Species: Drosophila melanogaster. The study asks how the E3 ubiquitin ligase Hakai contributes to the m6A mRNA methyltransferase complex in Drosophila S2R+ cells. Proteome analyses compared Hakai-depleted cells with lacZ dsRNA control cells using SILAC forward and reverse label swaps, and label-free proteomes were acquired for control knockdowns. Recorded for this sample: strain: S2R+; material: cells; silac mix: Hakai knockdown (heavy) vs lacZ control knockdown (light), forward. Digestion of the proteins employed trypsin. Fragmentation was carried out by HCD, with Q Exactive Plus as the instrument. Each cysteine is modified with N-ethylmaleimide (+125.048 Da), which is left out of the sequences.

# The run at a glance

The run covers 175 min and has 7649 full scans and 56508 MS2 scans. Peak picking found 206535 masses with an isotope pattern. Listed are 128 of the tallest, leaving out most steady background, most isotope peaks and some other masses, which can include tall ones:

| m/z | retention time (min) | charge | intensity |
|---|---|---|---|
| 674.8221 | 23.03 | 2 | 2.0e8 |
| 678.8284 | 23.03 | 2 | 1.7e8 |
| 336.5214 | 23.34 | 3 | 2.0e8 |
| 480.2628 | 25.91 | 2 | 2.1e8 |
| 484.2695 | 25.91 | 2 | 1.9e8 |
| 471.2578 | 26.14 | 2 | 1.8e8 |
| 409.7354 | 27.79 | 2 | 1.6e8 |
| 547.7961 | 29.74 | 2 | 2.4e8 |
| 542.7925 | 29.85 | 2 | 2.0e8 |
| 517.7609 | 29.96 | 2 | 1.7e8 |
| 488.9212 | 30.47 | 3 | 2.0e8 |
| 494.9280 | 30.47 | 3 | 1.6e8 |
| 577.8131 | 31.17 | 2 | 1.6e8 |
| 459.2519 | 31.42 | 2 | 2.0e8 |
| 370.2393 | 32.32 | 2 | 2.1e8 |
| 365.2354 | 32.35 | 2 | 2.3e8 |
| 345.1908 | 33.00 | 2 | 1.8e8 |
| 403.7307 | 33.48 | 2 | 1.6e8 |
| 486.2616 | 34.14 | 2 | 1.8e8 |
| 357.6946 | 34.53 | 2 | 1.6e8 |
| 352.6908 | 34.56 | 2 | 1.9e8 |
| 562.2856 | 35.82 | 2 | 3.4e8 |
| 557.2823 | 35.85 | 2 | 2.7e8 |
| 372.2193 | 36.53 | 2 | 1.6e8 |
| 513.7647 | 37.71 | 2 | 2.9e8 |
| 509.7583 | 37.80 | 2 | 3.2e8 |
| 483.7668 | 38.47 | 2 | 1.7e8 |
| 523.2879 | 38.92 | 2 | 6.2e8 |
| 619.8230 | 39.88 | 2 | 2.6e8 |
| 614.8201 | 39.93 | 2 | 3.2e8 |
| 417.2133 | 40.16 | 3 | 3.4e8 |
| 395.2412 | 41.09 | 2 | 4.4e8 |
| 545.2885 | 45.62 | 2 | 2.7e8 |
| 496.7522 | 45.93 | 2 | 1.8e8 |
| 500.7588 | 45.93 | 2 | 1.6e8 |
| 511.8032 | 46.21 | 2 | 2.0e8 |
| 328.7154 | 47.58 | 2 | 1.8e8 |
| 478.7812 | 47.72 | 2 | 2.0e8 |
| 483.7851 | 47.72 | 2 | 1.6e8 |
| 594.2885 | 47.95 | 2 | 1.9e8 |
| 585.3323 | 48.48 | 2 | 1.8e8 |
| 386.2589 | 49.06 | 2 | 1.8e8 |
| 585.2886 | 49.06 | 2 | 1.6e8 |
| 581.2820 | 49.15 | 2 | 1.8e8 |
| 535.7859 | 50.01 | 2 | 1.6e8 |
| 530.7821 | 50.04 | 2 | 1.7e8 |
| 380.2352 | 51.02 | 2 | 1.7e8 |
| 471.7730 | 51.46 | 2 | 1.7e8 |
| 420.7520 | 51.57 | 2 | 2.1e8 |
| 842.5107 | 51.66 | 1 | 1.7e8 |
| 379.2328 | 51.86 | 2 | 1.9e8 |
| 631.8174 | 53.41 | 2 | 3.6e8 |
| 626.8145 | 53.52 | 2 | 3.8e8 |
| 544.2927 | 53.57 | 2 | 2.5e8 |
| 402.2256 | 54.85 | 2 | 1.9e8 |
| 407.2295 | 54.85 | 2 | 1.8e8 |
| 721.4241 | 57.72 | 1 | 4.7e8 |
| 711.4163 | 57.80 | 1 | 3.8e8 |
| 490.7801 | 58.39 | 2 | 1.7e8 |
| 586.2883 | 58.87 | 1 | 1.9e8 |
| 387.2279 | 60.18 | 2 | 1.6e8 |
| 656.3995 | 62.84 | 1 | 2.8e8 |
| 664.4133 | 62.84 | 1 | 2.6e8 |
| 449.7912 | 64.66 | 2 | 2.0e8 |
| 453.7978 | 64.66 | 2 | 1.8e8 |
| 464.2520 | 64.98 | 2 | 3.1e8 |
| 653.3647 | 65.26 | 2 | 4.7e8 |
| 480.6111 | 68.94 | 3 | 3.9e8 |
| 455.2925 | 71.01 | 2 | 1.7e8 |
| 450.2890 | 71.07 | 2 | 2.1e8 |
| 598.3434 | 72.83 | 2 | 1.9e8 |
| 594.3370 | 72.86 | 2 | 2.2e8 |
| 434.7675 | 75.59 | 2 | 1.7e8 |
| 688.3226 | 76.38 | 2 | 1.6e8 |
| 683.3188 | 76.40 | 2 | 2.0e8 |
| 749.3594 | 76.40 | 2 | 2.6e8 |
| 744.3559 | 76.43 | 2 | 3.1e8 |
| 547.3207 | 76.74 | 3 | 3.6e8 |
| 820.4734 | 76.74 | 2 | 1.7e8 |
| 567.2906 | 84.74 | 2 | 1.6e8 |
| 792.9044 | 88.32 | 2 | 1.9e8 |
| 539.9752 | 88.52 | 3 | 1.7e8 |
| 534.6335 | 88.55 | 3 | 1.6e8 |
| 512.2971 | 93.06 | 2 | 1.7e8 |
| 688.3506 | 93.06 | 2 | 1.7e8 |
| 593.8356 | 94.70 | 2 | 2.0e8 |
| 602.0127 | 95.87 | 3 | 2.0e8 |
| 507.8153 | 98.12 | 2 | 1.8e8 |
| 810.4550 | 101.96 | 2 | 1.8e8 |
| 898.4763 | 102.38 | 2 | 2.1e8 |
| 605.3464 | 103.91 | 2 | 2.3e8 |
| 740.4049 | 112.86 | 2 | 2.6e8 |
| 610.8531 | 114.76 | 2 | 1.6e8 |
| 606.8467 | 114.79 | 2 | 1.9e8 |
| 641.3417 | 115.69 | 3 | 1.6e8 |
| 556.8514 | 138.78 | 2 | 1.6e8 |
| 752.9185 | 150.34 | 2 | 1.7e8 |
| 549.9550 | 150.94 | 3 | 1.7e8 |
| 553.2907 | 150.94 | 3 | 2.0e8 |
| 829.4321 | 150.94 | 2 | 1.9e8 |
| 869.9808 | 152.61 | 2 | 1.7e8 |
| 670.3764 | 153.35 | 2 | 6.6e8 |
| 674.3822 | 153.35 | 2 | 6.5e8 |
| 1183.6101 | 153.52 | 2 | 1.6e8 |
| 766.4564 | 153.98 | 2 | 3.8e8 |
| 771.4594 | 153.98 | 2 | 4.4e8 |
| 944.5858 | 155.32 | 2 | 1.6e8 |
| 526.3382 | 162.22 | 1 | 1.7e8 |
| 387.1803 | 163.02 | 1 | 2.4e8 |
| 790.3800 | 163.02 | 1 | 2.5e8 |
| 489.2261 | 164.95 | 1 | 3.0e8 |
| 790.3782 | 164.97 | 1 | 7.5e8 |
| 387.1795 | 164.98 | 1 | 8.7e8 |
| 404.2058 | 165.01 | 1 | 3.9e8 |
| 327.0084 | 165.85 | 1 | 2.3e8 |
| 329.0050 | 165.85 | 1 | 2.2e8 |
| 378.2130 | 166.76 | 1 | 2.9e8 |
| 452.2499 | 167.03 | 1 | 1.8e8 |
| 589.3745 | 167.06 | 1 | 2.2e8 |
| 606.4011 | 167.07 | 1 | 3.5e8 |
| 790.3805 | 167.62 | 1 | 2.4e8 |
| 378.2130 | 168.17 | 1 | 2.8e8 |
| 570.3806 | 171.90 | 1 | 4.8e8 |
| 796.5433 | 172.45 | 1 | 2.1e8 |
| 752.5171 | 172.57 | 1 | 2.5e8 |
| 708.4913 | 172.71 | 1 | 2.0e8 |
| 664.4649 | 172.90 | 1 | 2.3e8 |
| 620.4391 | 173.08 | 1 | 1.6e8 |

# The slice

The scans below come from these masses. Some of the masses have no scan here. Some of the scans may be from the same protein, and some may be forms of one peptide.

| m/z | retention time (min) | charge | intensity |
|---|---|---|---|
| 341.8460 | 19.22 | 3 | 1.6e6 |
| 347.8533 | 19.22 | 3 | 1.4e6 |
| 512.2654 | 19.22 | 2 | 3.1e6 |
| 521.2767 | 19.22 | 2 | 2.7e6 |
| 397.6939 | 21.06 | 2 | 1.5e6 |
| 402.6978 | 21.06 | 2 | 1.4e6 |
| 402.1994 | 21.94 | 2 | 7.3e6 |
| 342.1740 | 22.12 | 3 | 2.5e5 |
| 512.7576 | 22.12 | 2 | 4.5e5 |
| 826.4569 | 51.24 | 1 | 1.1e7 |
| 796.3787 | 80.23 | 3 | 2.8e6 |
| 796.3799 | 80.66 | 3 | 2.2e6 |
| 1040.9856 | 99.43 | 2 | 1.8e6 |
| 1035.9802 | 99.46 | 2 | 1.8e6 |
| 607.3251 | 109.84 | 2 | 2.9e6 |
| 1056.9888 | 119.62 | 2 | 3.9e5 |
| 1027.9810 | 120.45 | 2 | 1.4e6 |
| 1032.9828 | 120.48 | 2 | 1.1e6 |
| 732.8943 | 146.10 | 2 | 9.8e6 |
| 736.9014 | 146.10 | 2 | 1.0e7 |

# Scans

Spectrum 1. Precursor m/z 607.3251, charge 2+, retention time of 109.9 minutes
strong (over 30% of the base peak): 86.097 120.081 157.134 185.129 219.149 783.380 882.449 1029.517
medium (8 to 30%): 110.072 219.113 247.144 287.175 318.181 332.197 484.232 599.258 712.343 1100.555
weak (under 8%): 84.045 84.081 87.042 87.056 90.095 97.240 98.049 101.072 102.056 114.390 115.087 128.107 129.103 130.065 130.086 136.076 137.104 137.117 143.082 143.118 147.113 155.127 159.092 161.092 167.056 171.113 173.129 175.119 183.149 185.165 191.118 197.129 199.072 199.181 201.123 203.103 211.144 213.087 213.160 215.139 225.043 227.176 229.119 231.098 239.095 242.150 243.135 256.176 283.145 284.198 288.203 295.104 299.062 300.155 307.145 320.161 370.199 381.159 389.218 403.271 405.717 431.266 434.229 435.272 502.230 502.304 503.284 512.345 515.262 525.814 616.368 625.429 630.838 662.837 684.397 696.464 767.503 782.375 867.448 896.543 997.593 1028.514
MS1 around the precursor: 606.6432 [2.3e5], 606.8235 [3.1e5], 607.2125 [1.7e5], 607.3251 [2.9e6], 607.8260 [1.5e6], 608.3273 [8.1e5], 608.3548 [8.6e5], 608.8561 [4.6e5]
Top candidate: IAFVAIDCTK[+8.0142]
Conf.: very high
Source protein: SD08104p (CG9302, Q960C0)
What each peak is:
immonium L/I: 86.097
y6: 783.380
immonium F: 120.081
b2: 185.129
y8: 1029.517
a2: 157.134
y7: 882.449
int. FV-CO: 219.149
b3: 332.197
y5: 712.343
y9: 1100.555
y4: 599.258
int. FV: 247.144
y3: 484.232
int. AFV: 318.181
int. AF: 219.113
int. AF-CO: 191.118
a4: 403.271
y1-H2O: 137.117
int. AFVA: 389.218
y1: 155.127
b4: 431.266
int. ID-CO: 201.123
y2: 256.176
int. VA-CO: 143.118
int. VA: 171.113
int. ID: 229.119
int. AID: 300.155
y8++: 515.262
int. VAI: 284.198
b5: 502.304

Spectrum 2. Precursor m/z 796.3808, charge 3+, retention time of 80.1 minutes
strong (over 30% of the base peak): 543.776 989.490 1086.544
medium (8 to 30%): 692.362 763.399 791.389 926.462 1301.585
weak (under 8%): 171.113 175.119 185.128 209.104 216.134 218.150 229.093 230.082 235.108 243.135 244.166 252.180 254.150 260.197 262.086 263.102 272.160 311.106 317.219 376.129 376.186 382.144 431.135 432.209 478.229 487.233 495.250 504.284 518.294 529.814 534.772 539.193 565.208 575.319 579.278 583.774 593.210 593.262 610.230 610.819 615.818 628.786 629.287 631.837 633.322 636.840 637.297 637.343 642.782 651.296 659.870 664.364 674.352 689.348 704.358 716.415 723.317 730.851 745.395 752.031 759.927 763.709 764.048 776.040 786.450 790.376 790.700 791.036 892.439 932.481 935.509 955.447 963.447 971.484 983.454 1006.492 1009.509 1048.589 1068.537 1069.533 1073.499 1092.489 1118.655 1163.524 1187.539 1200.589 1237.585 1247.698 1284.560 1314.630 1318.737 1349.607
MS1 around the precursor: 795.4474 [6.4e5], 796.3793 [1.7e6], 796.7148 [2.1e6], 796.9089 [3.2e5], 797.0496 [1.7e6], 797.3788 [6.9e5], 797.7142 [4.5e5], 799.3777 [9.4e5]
Top candidate: TSKDFIAYM[+15.9949]NNPPTSADRTEL
Conf.: very high
Source protein: SD08104p (CG9302, Q960C0)
What each peak is:
y10++: 543.776
y10: 1086.544
y9: 989.490
b6: 692.362
b11: 1301.585
b7: 763.399
y7: 791.389
b8: 926.462
y8: 892.439
y6: 704.358
b11++: 651.296
b5: 579.278
y9++: 495.250
b11-NH3: 1284.560
b9: 1073.499
y11: 1200.589
y12: 1314.630
precursor-NH3+++ iso1: 791.036
y10-H2O++: 534.772
y4: 518.294
int. YM[+15.9949]NN: 539.193
b11-NH3++: 642.782
y5: 633.322
b4: 432.209
int. M[+15.9949]NN: 376.129
b10: 1187.539
int. M[+15.9949]N: 262.086
a6: 664.364
b6-H2O: 674.352
precursor-NH3+++: 790.700
y9-H2O: 971.484
y10-H2O iso1: 1069.533
int. SKDF: 478.229
y10-H2O: 1068.537
b11-CH4SO: 1237.585
y2-H2O: 243.135
int. KDFI: 504.284
int. DFI: 376.186
int. DF: 263.102
int. AYM[+15.9949]: 382.144
int. IA: 185.128
int. SK: 216.134
int. AY: 235.108
precursor-H2O+++: 790.376
b7-H2O: 745.395
int. YM[+15.9949]: 311.106
int. NN: 229.093

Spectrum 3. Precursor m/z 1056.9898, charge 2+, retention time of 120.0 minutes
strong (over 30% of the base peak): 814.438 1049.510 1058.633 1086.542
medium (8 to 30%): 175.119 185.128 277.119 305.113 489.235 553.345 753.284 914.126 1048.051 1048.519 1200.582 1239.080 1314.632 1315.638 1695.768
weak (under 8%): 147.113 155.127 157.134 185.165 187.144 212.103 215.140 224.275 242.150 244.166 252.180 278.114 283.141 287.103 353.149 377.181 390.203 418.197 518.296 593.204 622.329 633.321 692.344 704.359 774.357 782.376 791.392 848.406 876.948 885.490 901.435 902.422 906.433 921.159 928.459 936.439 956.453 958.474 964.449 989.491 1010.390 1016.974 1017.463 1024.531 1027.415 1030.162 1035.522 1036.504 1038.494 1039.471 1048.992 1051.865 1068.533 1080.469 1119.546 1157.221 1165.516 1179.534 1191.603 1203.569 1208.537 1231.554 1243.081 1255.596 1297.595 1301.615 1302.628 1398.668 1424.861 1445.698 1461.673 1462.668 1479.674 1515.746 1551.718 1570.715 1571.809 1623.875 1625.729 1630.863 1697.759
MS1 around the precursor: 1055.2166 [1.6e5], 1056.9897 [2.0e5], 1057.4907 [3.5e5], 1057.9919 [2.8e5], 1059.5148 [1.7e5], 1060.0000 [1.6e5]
Against scan 2, the neutral mass is about 274.16 Da lighter. Recurring here: scan 2's y4, y5, y6, y7, y9, y10, y11 and y12. Moved by the same mass: scan 2's b5 to 305.113 (b2 here), b6 to 418.197 (b3 here), b7 to 489.235 (b4 here), b11 to 1027.415 (b8 here).
Top candidate: [+42.0106]-DFIAYM[+15.9949]NNPPTSADRTEL
Conf.: moderate
Source protein: SD08104p (CG9302, Q960C0), if the peptide is right
What each peak is:
y10: 1086.542
b2: 305.113
b4: 489.235
y11: 1200.582
y15: 1695.768
y12 iso1: 1315.638
a2: 277.119
y12: 1314.632
y13 iso1: 1462.668
y10-H2O: 1068.533
b3: 418.197
y5: 633.321
y6: 704.359
y9: 989.491
y13: 1461.673
y7: 791.392
b8: 1027.415
b2-H2O: 287.103
a3: 390.203
b8-NH3: 1010.390
y12-NH3: 1297.595
y7-NH3: 774.357
y4: 518.296

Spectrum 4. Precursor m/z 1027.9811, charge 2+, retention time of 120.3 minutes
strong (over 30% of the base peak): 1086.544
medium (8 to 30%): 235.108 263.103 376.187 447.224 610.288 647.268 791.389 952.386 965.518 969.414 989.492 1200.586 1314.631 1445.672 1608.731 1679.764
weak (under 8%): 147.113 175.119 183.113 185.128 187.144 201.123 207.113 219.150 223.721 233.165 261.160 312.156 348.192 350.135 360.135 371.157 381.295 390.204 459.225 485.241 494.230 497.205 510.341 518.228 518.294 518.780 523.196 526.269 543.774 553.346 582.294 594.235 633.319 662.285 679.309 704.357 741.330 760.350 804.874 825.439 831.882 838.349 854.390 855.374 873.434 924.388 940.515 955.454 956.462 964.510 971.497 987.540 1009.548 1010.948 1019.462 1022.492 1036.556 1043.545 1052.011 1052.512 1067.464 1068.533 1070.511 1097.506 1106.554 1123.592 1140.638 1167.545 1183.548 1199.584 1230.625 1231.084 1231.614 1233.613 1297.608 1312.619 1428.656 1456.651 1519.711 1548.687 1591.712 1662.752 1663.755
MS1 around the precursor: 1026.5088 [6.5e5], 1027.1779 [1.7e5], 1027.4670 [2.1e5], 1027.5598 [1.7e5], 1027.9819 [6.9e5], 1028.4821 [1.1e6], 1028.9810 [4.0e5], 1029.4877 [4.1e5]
Relative to scan 2, the neutral mass is about 332.17 Da lighter. The peaks in common include that scan's y5, y6, y7, y9, y10, y10++, y11 and y12. Moved by the same mass: scan 2's b9 to 741.330 (b6 here), b10 to 855.374 (b7 here), b11 to 969.414 (b8 here).
Top candidate: DFIAYMNNPPTSADRTEL
Conf.: very high
Source protein: SD08104p (CG9302, Q960C0)
What each peak is:
y10: 1086.544
y13: 1445.672
b3: 376.187
b4: 447.224
b2: 263.103
y12: 1314.631
y11: 1200.586
b5: 610.288
y9: 989.492
a2: 235.108
y14: 1608.731
b8-NH3: 952.386
y15: 1679.764
b8: 969.414
y7: 791.389
b6: 741.330
y4: 518.294
y6: 704.357
y5: 633.319
precursor-NH3++: 1019.462
int. IA: 185.128
y10++: 543.774
a5: 582.294
y10-H2O: 1068.533
y12-NH3: 1297.608
a3: 348.192
y13-NH3: 1428.656
y14++: 804.874
y15-NH3 iso1: 1663.755
int. FI-CO: 233.165
b7: 855.374
y14-NH3: 1591.712
int. YMNN: 523.196
int. FI: 261.160
y15-NH3++: 831.882
y15-NH3: 1662.752
int. MNN: 360.135
b7-NH3: 838.349

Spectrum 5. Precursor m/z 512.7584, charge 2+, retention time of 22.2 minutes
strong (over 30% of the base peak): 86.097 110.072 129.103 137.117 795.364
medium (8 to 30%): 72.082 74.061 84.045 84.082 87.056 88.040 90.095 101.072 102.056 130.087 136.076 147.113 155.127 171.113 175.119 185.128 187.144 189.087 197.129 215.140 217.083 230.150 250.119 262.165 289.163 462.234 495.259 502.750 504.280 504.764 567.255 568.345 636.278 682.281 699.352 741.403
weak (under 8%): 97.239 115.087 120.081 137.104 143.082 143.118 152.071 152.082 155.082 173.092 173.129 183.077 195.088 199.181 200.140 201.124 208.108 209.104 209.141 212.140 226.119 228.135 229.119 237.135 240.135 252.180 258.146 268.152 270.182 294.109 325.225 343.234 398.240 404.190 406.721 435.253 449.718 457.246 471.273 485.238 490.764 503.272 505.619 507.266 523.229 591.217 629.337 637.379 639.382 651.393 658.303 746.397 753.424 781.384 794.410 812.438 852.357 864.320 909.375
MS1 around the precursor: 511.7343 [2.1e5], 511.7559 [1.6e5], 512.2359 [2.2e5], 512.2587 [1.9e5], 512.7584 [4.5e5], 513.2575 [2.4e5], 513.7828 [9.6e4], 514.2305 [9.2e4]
Top candidate: TKLDYN[+0.9840]GGR
Conf.: very high
Source protein: SD08104p (CG9302, Q960C0)
What each peak is:
immonium L/I: 86.097
y7: 795.364
immonium Y: 136.076
b2: 230.150
immonium K-NH3: 84.082
y3: 289.163
y6: 682.281
y5: 567.255
a1: 74.061
y1: 175.119
y8++: 462.234
immonium D: 88.040
b2-H2O: 212.140
b3: 343.234
y4: 404.190
b3-H2O: 325.225

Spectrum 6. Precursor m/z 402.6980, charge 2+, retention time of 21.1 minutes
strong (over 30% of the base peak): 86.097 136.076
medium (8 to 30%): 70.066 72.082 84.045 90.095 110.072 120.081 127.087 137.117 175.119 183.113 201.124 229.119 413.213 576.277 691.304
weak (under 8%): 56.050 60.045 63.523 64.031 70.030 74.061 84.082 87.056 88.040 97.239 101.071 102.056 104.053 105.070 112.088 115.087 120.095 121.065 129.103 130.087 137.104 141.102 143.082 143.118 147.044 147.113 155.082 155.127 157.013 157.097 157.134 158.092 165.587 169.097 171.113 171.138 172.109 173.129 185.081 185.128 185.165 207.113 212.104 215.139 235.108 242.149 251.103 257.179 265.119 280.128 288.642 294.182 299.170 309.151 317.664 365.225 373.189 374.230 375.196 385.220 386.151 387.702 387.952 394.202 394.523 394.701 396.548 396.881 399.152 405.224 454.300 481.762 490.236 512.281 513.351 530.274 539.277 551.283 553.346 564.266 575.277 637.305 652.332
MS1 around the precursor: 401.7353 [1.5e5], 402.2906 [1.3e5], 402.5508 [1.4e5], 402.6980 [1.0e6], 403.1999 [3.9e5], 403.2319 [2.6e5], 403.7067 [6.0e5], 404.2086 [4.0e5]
Top candidate: LDYNGGR[+10.0083]
Conf.: very high
Source protein: SD08104p (CG9302, Q960C0)
What each peak is:
immonium L/I: 86.097
immonium Y: 136.076
y5: 576.277
a2: 201.124
b2: 229.119
y4: 413.213
y6: 691.304
y3: 299.170
y4++: 207.113
y1: 185.128
immonium D: 88.040
y5++: 288.642
y5-NH3++: 280.128
immonium N: 87.056
y2: 242.149

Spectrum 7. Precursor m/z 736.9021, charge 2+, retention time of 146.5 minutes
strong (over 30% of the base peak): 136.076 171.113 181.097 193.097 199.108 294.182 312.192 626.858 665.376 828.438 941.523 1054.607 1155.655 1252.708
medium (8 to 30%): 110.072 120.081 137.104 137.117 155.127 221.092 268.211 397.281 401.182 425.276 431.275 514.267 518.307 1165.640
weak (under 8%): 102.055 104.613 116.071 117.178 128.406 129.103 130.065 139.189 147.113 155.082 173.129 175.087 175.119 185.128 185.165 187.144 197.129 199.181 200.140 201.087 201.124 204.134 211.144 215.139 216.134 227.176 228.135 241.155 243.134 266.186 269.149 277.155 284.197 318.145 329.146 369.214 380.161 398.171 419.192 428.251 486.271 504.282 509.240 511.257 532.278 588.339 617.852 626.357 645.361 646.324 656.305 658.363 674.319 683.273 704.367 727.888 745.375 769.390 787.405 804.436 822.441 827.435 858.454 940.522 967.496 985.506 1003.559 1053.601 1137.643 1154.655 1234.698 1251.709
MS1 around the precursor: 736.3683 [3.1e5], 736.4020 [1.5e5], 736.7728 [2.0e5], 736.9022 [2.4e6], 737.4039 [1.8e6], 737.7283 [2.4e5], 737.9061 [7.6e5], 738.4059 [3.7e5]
Top candidate: GYPTILYFSYLK[+8.0142]
Conf.: very high
Source protein: SD08104p (CG9302, Q960C0)
What each peak is:
y10++: 626.858
y7: 941.523
a2: 193.097
y6: 828.438
y8: 1054.607
int. PT: 199.108
immonium Y: 136.076
y10: 1252.708
y9: 1155.655
int. PT-CO: 171.113
int. PT-H2O: 181.097
int. PTI-H2O: 294.182
int. PTI: 312.192
y5: 665.376
immonium F: 120.081
y4: 518.307
y1: 155.127
int. PTIL: 425.276
b2: 221.092
y3: 431.275
b5-H2O: 514.267
y2: 268.211
y1-H2O: 137.117
b4-H2O: 401.182
a5: 504.282
y10-H2O++: 617.852
int. TI: 215.139
int. TI-CO: 187.144
y10-H2O: 1234.698
b4: 419.192
int. PTILY: 588.339
b5: 532.278
int. TI-H2O: 197.129
int. IL-CO: 199.181
int. IL: 227.176
int. LYFS: 511.257
int. LY: 277.155
b3: 318.145
b6: 645.361
int. YFS: 398.171
y9-H2O: 1137.643
int. YFS-H2O: 380.161

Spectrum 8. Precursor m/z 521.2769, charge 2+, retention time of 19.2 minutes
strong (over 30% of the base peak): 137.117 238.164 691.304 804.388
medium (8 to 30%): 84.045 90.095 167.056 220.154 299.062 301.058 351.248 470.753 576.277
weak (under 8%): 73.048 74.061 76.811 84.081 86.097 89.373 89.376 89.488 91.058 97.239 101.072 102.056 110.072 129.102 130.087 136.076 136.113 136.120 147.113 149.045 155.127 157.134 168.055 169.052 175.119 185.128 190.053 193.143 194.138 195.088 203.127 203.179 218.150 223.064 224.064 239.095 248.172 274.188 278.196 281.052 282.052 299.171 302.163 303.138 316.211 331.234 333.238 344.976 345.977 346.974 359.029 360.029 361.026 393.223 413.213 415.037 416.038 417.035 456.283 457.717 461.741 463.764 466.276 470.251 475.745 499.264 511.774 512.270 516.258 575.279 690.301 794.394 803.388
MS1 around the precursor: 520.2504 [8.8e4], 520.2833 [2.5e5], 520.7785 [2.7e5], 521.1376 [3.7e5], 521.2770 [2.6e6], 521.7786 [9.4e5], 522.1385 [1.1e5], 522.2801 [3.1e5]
Compared with scan 6, the neutral mass is about 237.16 Da heavier. Shared peaks include scan 6's y1, y3, y4, y5 and y6. Shifted by that mass: that scan's b2 to 466.276 (b4 here).
Top candidate: TK[+8.0142]LDYNGGR[+10.0083]
Conf.: very high
Source protein: SD08104p (CG9302, Q960C0)
What each peak is:
y7: 804.388
y6: 691.304
b2: 238.164
y5: 576.277
y8++: 470.753
b3: 351.248
b2-H2O: 220.154
precursor-H2O++: 512.270
b3-H2O: 333.238
immonium L/I: 86.097
b4: 466.276
a1: 74.061
y4: 413.213
y3: 299.171
y1: 185.128
immonium Y: 136.076

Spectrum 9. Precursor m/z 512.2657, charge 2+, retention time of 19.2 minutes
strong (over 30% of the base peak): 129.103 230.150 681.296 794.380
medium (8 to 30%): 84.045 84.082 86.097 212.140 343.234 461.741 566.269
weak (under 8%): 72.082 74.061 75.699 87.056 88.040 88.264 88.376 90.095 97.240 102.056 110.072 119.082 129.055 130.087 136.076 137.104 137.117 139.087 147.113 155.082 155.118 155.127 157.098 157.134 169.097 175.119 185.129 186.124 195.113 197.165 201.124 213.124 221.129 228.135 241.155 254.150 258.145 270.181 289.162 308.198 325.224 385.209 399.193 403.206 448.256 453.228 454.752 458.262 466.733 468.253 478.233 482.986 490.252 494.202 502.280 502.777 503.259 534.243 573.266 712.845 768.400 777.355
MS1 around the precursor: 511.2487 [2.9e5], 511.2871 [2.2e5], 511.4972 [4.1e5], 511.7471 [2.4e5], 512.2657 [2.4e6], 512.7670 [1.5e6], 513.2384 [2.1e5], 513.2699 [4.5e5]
Compared with scan 5, the neutral mass is about 0.99 Da lighter. Recurring here: scan 5's b2, b3, y1 and y3. Moved by the same mass, divided by the ion's charge: scan 5's y4 to 403.206, y5 to 566.269, y6 to 681.296, y7 to 794.380, y8++ to 461.741.
Top candidate: TKLDYNGGR
Conf.: very high
Source protein: SD08104p (CG9302, Q960C0)
What each peak is:
y7: 794.380
y6: 681.296
b2: 230.150
y5: 566.269
y8++: 461.741
b2-H2O: 212.140
b3: 343.234
immonium K-NH3: 84.082
immonium L/I: 86.097
b3-H2O: 325.224
b4: 458.262
precursor-H2O++: 503.259
y4: 403.206
a1: 74.061
y3: 289.162
b2-NH3: 213.124
immonium Y: 136.076
y1: 175.119
immonium N: 87.056
y7-NH3: 777.355
y8-NH3++: 453.228
immonium D: 88.040

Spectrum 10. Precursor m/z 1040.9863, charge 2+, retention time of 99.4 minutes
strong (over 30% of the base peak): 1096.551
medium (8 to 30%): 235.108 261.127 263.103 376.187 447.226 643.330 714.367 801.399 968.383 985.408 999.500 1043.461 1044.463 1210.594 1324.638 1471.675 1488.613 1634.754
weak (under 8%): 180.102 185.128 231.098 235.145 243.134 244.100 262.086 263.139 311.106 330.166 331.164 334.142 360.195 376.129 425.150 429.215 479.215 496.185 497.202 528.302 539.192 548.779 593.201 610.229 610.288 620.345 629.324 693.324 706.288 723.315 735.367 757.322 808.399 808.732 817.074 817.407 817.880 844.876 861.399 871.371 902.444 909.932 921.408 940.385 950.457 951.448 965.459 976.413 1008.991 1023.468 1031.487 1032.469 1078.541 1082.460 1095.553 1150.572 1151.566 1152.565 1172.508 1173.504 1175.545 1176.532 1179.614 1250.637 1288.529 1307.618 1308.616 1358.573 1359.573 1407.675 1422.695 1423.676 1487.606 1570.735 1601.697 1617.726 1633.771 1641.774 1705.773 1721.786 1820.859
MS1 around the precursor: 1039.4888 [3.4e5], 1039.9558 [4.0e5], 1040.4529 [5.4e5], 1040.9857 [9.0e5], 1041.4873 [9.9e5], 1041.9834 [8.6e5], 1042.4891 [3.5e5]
Compared with scan 4, the neutral mass is about 26.01 Da heavier. Shared peaks include that scan's b2, b3, b4 and b5. Moved by the same mass, divided by the ion's charge: scan 4's y13 to 1471.675, y14++ to 817.880, y15 to 1705.773.
Top candidate: DFIAYM[+15.9949]NNPPTSADR[+10.0083]TEL
Conf.: very high
Source protein: SD08104p (CG9302, Q960C0)
What each peak is:
y10: 1096.551
b4: 447.226
b2: 263.103
b3: 376.187
y9: 999.500
y12: 1324.638
y11: 1210.594
y13: 1471.675
y7: 801.399
b8: 985.408
a2: 235.108
b8-NH3: 968.383
y5: 643.330
y6: 714.367
y14++: 817.880
y15: 1705.773
int. YM[+15.9949]NN: 539.192
b5: 610.288
y4: 528.302
b6: 757.322
y10-H2O: 1078.541
int. M[+15.9949]NN: 376.129
precursor-NH3++: 1032.469
y14-CH4SO: 1570.735
y10++: 548.779
int. YM[+15.9949]: 311.106
y15-NH3++: 844.876
y13-CH4SO: 1407.675
int. M[+15.9949]N: 262.086
int. IA: 185.128
b8-CH4SO: 921.408
y8: 902.444
b4-H2O: 429.215
y16++: 909.932
b7: 871.371
y12-NH3 iso1: 1308.616
int. YM[+15.9949]N: 425.150
y2-H2O: 243.134
y12-NH3: 1307.618
y15-CH4SO: 1641.774
int. TE: 231.098
b9: 1082.460
b6-CH4SO: 693.324
int. AYM[+15.9949]N: 496.185

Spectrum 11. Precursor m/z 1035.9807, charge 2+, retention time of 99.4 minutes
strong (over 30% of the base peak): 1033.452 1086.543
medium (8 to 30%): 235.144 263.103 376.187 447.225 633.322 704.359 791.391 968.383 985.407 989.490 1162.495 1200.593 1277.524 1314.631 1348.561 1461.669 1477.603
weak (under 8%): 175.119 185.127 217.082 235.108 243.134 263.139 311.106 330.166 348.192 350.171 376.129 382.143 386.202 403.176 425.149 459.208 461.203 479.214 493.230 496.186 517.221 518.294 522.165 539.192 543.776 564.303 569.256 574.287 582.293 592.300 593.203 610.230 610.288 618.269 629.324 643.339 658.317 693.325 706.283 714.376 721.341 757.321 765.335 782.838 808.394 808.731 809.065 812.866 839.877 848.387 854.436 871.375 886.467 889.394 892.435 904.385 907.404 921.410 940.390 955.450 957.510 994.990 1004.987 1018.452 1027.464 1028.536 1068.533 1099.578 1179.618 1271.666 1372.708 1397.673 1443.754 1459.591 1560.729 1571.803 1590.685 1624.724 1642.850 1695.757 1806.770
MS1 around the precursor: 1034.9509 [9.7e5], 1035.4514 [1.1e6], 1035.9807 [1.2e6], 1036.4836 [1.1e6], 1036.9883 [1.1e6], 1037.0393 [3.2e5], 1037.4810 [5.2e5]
Against scan 10, this peptide measures about 10.01 Da lighter. The peaks in common include scan 10's b2, b3, b4, b5, b6 and b8. Moved by the same mass: that scan's y4 to 518.294, y5 to 633.322, y6 to 704.359, y7 to 791.391, y8 to 892.435.
Top candidate: DFIAYM[+15.9949]NNPPTSADRTEL
Conf.: very high
Source protein: SD08104p (CG9302, Q960C0)
What each peak is:
y10: 1086.543
b2: 263.103
b3: 376.187
b4: 447.225
y11: 1200.593
y12: 1314.631
b10-NH3: 1162.495
y13: 1461.669
y9: 989.490
y5: 633.322
b8: 985.407
y7: 791.391
b8-NH3: 968.383
y6: 704.359
a2: 235.108
y4: 518.294
y14: 1624.724
y15: 1695.757
int. YM[+15.9949]NN: 539.192
b6: 757.321
b5: 610.288
y10-H2O: 1068.533
int. M[+15.9949]NN: 376.129
int. YM[+15.9949]: 311.106
y14++: 812.866
y10++: 543.776
b8-CH4SO: 921.410
y13-CH4SO: 1397.673
y2-H2O: 243.134
int. AYM[+15.9949]: 382.143
y8: 892.435
y14-CH4SO: 1560.729
precursor-NH3++: 1027.464
a5: 582.293
int. YM[+15.9949]N: 425.149
int. AYM[+15.9949]N: 496.186
y15-NH3++: 839.877
y15++: 848.387
int. IA: 185.127
b6-CH4SO: 693.325
int. PPTSAD: 569.256
a3: 348.192
Likely co-fragmented peptide: YVSEIEADEPGNFTNCR, charge 2, m/z 1034.95; its peaks: y1 175.119, b2 263.139, b3 350.171, y2 403.176, b4 479.214, y3 517.221, b5 592.300, y4 618.269, b6 721.341, y5 765.335, b8 907.404, y8 1033.452, y10 1277.524, y11 1348.561, y12 1477.603, y13 1590.685, y15 1806.770

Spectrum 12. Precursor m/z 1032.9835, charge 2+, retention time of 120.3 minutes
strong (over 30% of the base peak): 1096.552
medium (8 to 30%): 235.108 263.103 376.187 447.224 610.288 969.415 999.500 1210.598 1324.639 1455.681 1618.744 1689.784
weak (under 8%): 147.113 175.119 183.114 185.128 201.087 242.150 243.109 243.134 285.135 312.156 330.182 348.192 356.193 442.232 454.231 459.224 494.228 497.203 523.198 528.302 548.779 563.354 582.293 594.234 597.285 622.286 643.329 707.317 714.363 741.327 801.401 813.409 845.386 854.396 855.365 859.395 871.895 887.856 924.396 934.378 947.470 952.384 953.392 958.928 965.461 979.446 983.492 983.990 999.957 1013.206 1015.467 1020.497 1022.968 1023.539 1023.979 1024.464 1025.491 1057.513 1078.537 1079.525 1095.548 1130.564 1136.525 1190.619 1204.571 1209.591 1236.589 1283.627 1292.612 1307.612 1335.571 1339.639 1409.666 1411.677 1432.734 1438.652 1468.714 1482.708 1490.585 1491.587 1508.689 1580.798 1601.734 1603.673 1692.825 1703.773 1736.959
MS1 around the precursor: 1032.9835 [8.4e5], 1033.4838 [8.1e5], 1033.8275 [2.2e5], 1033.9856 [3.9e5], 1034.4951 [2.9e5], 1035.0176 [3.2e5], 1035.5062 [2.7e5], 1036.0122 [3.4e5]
Compared with scan 4, this peptide measures about 10.00 Da heavier. Shared peaks include that scan's b2, b3, b4, b5, b6, b7 and b8. Moved by the same mass: scan 4's y4 to 528.302, y5 to 643.329, y6 to 714.363, y7 to 801.401, y9 to 999.500.
Top candidate: DFIAYMNNPPTSADR[+10.0083]TEL
Conf.: very high
Source protein: SD08104p (CG9302, Q960C0)
What each peak is:
y10: 1096.552
y12: 1324.639
b4: 447.224
b3: 376.187
y13: 1455.681
b2: 263.103
y9: 999.500
y11: 1210.598
b5: 610.288
y14: 1618.744
a2: 235.108
b8: 969.415
y15: 1689.784
b6: 741.327
y7: 801.401
b8-NH3 iso1: 953.392
precursor-NH3++: 1024.464
b8-NH3: 952.384
y10-H2O: 1078.537
y4: 528.302
a3: 348.192
int. IA: 185.128
y5: 643.329
y10-NH3: 1079.525
y6: 714.363
a5: 582.293
precursor-H2O++: 1023.979
y10++: 548.779
y13-NH3: 1438.652
y12-NH3: 1307.612
int. ADR[+10.0083]T: 454.231
int. YMNN: 523.198
b15: 1703.773
y2-H2O: 243.134
y15++: 845.386
b7: 855.365
y11-NH3++: 597.285
b17-NH3++: 958.928

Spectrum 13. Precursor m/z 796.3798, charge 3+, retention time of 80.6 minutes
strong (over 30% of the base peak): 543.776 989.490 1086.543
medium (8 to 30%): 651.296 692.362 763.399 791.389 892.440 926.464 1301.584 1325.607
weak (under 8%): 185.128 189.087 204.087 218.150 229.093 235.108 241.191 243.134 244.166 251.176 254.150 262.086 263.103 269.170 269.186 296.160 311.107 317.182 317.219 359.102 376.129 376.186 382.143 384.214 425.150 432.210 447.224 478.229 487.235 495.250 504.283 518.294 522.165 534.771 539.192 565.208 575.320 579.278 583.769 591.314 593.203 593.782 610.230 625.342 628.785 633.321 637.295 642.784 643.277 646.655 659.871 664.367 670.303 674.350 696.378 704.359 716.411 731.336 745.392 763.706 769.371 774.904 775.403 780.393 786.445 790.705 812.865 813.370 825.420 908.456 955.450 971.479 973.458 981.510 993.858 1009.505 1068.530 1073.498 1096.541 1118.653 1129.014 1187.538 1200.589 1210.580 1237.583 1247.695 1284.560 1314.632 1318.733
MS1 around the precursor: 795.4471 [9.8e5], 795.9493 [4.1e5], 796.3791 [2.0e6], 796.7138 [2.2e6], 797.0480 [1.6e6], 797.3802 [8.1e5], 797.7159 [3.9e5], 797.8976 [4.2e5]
The same precursor as scan 2 and at about the same time. Shared peaks include that scan's y7, y8, y9, y9++, y10, y10++, y11 and y12.
Top candidate: TSKDFIAYM[+15.9949]NNPPTSADRTEL
Conf.: very high
Source protein: SD08104p (CG9302, Q960C0)
What each peak is:
y10++: 543.776
y10: 1086.543
y9: 989.490
b6: 692.362
b11: 1301.584
y7: 791.389
b7: 763.399
b8: 926.464
b11++: 651.296
y8: 892.440
y9++: 495.250
b5: 579.278
b11-NH3: 1284.560
y6: 704.359
precursor-NH3+++: 790.705
y5: 633.321
y11: 1200.589
y10-H2O++: 534.771
int. M[+15.9949]NN: 376.129
b11-NH3++: 642.784
y4: 518.294
b9: 1073.498
int. YM[+15.9949]NN: 539.192
int. SKDF: 478.229
y12: 1314.632
int. M[+15.9949]N: 262.086
y10-H2O: 1068.530
b4: 432.210
b6-H2O: 674.350
b10: 1187.538
int. KDFI: 504.283
int. YM[+15.9949]: 311.107
y9-H2O: 971.479
b11-CH4SO: 1237.583
a6: 664.367
int. YM[+15.9949]N: 425.150
y13++: 731.336
y2-H2O: 243.134
b8-H2O: 908.456
int. DF: 263.103
int. AYM[+15.9949]: 382.143
b7-H2O: 745.392
b9-CH4SO: 1009.505
y14++ iso1: 813.370
int. IA: 185.128
int. DFI: 376.186
b3: 317.182
int. AY: 235.108
int. DFIA: 447.224
int. PPT: 296.160
b2: 189.087
int. NN: 229.093
y14++: 812.865

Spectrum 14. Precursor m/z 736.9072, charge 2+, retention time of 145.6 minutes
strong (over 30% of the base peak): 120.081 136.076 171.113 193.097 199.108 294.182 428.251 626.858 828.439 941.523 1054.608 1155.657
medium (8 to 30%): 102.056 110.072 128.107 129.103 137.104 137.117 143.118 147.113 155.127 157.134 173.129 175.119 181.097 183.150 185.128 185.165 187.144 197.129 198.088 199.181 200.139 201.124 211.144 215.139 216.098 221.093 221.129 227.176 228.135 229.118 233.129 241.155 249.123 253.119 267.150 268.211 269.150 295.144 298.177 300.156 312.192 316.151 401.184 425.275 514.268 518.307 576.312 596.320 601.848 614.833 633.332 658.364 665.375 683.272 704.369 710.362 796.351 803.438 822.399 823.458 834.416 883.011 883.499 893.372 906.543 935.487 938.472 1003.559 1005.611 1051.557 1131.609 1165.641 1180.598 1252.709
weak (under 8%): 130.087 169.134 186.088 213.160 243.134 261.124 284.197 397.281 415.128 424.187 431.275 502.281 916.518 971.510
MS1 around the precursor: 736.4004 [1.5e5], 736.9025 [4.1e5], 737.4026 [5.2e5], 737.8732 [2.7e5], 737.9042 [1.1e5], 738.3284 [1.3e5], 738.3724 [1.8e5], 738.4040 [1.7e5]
The same precursor as scan 7. Recurring here: that scan's y4, y5, y6, y7, y8, y9, y10 and y10++.
Top candidate: GYPTILYFSYLK[+8.0142]
Conf.: high
Source protein: SD08104p (CG9302, Q960C0)
What each peak is:
immonium F: 120.081
y10++: 626.858
y7: 941.523
immonium Y: 136.076
a2: 193.097
y6: 828.439
y8: 1054.608
y9: 1155.657
int. PTI-H2O: 294.182
y10: 1252.709
int. PTI: 312.192
y5: 665.375
y1-H2O: 137.117
y1: 155.127
y4: 518.307
y2: 268.211
b2: 221.093
int. PTIL: 425.275
b5-H2O: 514.268
b4-H2O: 401.184
y3: 431.275

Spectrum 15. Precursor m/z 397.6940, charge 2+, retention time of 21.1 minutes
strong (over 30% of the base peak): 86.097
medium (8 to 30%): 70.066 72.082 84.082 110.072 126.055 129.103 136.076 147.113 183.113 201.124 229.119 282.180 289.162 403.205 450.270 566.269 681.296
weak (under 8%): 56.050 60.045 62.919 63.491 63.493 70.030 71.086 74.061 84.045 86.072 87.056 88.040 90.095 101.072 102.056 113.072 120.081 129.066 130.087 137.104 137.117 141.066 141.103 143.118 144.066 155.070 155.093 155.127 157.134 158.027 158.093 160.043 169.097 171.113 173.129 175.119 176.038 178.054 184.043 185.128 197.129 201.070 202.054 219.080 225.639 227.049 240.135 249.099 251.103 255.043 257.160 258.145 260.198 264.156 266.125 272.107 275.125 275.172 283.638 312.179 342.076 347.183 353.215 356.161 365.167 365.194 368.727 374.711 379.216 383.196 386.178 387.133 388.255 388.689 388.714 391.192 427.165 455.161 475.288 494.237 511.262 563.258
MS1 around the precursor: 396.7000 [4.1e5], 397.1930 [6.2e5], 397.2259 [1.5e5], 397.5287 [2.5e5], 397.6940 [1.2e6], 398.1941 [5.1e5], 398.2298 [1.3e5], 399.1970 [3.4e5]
Against scan 6, this peptide measures about 10.01 Da lighter. Recurring here: that scan's b2. Moved by the same mass, divided by the ion's charge: scan 6's y1 to 175.119, y3 to 289.162, y4 to 403.205, y5 to 566.269, y5++ to 283.638.
Top candidate: LDYNGGR
Conf.: high
Source protein: SD08104p (CG9302, Q960C0)
What each peak is:
immonium L/I: 86.097
y5: 566.269
immonium Y: 136.076
a2: 201.124
b2: 229.119
y4: 403.205
y6: 681.296
y3: 289.162
y1: 175.119
y5++: 283.638
y4-NH3: 386.178
immonium D: 88.040
y5-NH3++: 275.125
precursor-H2O++: 388.689
y1-NH3: 158.093
immonium N: 87.056

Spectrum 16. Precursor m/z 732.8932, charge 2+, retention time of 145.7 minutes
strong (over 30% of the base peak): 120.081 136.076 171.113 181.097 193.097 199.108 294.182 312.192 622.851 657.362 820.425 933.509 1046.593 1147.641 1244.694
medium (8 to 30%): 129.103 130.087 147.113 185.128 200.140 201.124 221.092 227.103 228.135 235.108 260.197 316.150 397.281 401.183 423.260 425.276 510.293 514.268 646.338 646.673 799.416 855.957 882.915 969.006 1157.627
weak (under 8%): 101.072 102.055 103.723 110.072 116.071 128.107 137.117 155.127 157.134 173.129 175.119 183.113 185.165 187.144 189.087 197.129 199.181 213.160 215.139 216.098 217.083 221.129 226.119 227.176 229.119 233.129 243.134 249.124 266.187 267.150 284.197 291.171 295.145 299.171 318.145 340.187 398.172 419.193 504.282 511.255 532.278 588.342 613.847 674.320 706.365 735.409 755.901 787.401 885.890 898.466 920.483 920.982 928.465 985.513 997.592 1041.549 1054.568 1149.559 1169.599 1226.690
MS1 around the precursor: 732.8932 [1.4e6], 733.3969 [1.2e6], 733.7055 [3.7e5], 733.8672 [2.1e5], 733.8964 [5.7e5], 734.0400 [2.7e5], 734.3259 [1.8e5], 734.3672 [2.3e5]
Against scan 7, this peptide measures about 8.02 Da lighter. The peaks in common include scan 7's b2, b3, b4 and b5. Shifted by that mass: scan 7's y1 to 147.113, y2 to 260.197, y3 to 423.260, y4 to 510.293, y5 to 657.362.
Top candidate: GYPTILYFSYLK
Conf.: very high
Source protein: SD08104p (CG9302, Q960C0)
What each peak is:
y7: 933.509
y10++: 622.851
a2: 193.097
y6: 820.425
int. PT: 199.108
immonium Y: 136.076
y8: 1046.593
y9: 1147.641
y10: 1244.694
int. PT-CO: 171.113
int. PT-H2O: 181.097
immonium F: 120.081
int. PTI-H2O: 294.182
int. PTI: 312.192
y5: 657.362
y1: 147.113
y4: 510.293
int. FS: 235.108
y1-H2O: 129.103
int. PTIL: 425.276
b2: 221.092
y2: 260.197
b5-H2O: 514.268
y3: 423.260
b4-H2O: 401.183
y1-NH3: 130.087
int. IL-CO: 199.181
int. TI: 215.139
int. PTILY: 588.342
int. TI-CO: 187.144
b5: 532.278
a5: 504.282
int. IL: 227.176
int. TI-H2O: 197.129
y10-H2O++: 613.847
int. YFS: 398.172
y10-H2O: 1226.690
int. LYFS: 511.255
b3: 318.145
b4: 419.193
int. PTILYF: 735.409

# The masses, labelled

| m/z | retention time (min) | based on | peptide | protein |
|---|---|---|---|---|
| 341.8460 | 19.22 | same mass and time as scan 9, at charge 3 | TKLDYNGGR | SD08104p (Q960C0) |
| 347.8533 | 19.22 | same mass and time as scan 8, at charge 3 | TK[+8.0142]LDYNGGR[+10.0083] | SD08104p (Q960C0) |
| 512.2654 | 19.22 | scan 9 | TKLDYNGGR | SD08104p (Q960C0) |
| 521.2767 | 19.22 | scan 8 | TK[+8.0142]LDYNGGR[+10.0083] | SD08104p (Q960C0) |
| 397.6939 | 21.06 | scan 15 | LDYNGGR | SD08104p (Q960C0) |
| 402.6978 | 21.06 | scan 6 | LDYNGGR[+10.0083] | SD08104p (Q960C0) |
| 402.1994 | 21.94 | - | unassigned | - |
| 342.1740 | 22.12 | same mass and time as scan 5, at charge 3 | TKLDYN[+0.9840]GGR | SD08104p (Q960C0) |
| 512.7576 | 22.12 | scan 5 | TKLDYN[+0.9840]GGR | SD08104p (Q960C0) |
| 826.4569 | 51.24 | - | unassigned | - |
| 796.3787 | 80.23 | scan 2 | TSKDFIAYM[+15.9949]NNPPTSADRTEL | SD08104p (Q960C0) |
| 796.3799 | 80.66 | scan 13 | TSKDFIAYM[+15.9949]NNPPTSADRTEL | SD08104p (Q960C0) |
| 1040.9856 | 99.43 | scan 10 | DFIAYM[+15.9949]NNPPTSADR[+10.0083]TEL | SD08104p (Q960C0) |
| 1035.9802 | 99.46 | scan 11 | DFIAYM[+15.9949]NNPPTSADRTEL | SD08104p (Q960C0) |
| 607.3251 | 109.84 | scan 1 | IAFVAIDCTK[+8.0142] | SD08104p (Q960C0) |
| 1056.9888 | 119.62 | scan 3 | [+42.0106]-DFIAYM[+15.9949]NNPPTSADRTEL (uncertain) | SD08104p (Q960C0), if the peptide is right |
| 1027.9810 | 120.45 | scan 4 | DFIAYMNNPPTSADRTEL | SD08104p (Q960C0) |
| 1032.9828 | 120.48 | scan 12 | DFIAYMNNPPTSADR[+10.0083]TEL | SD08104p (Q960C0) |
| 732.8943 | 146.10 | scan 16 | GYPTILYFSYLK | SD08104p (Q960C0) |
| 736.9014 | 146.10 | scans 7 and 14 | GYPTILYFSYLK[+8.0142] | SD08104p (Q960C0) |

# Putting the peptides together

- Scans 1, 2, 4, 5, 6, 7, 8, 9, 10, 11, 12, 13, 14, 15 and 16: 6 peptides of SD08104p (CG9302, Q960C0). These scans cover residues 448-457 and 469-510 of its 510 residues. Scan 3 may belong here too.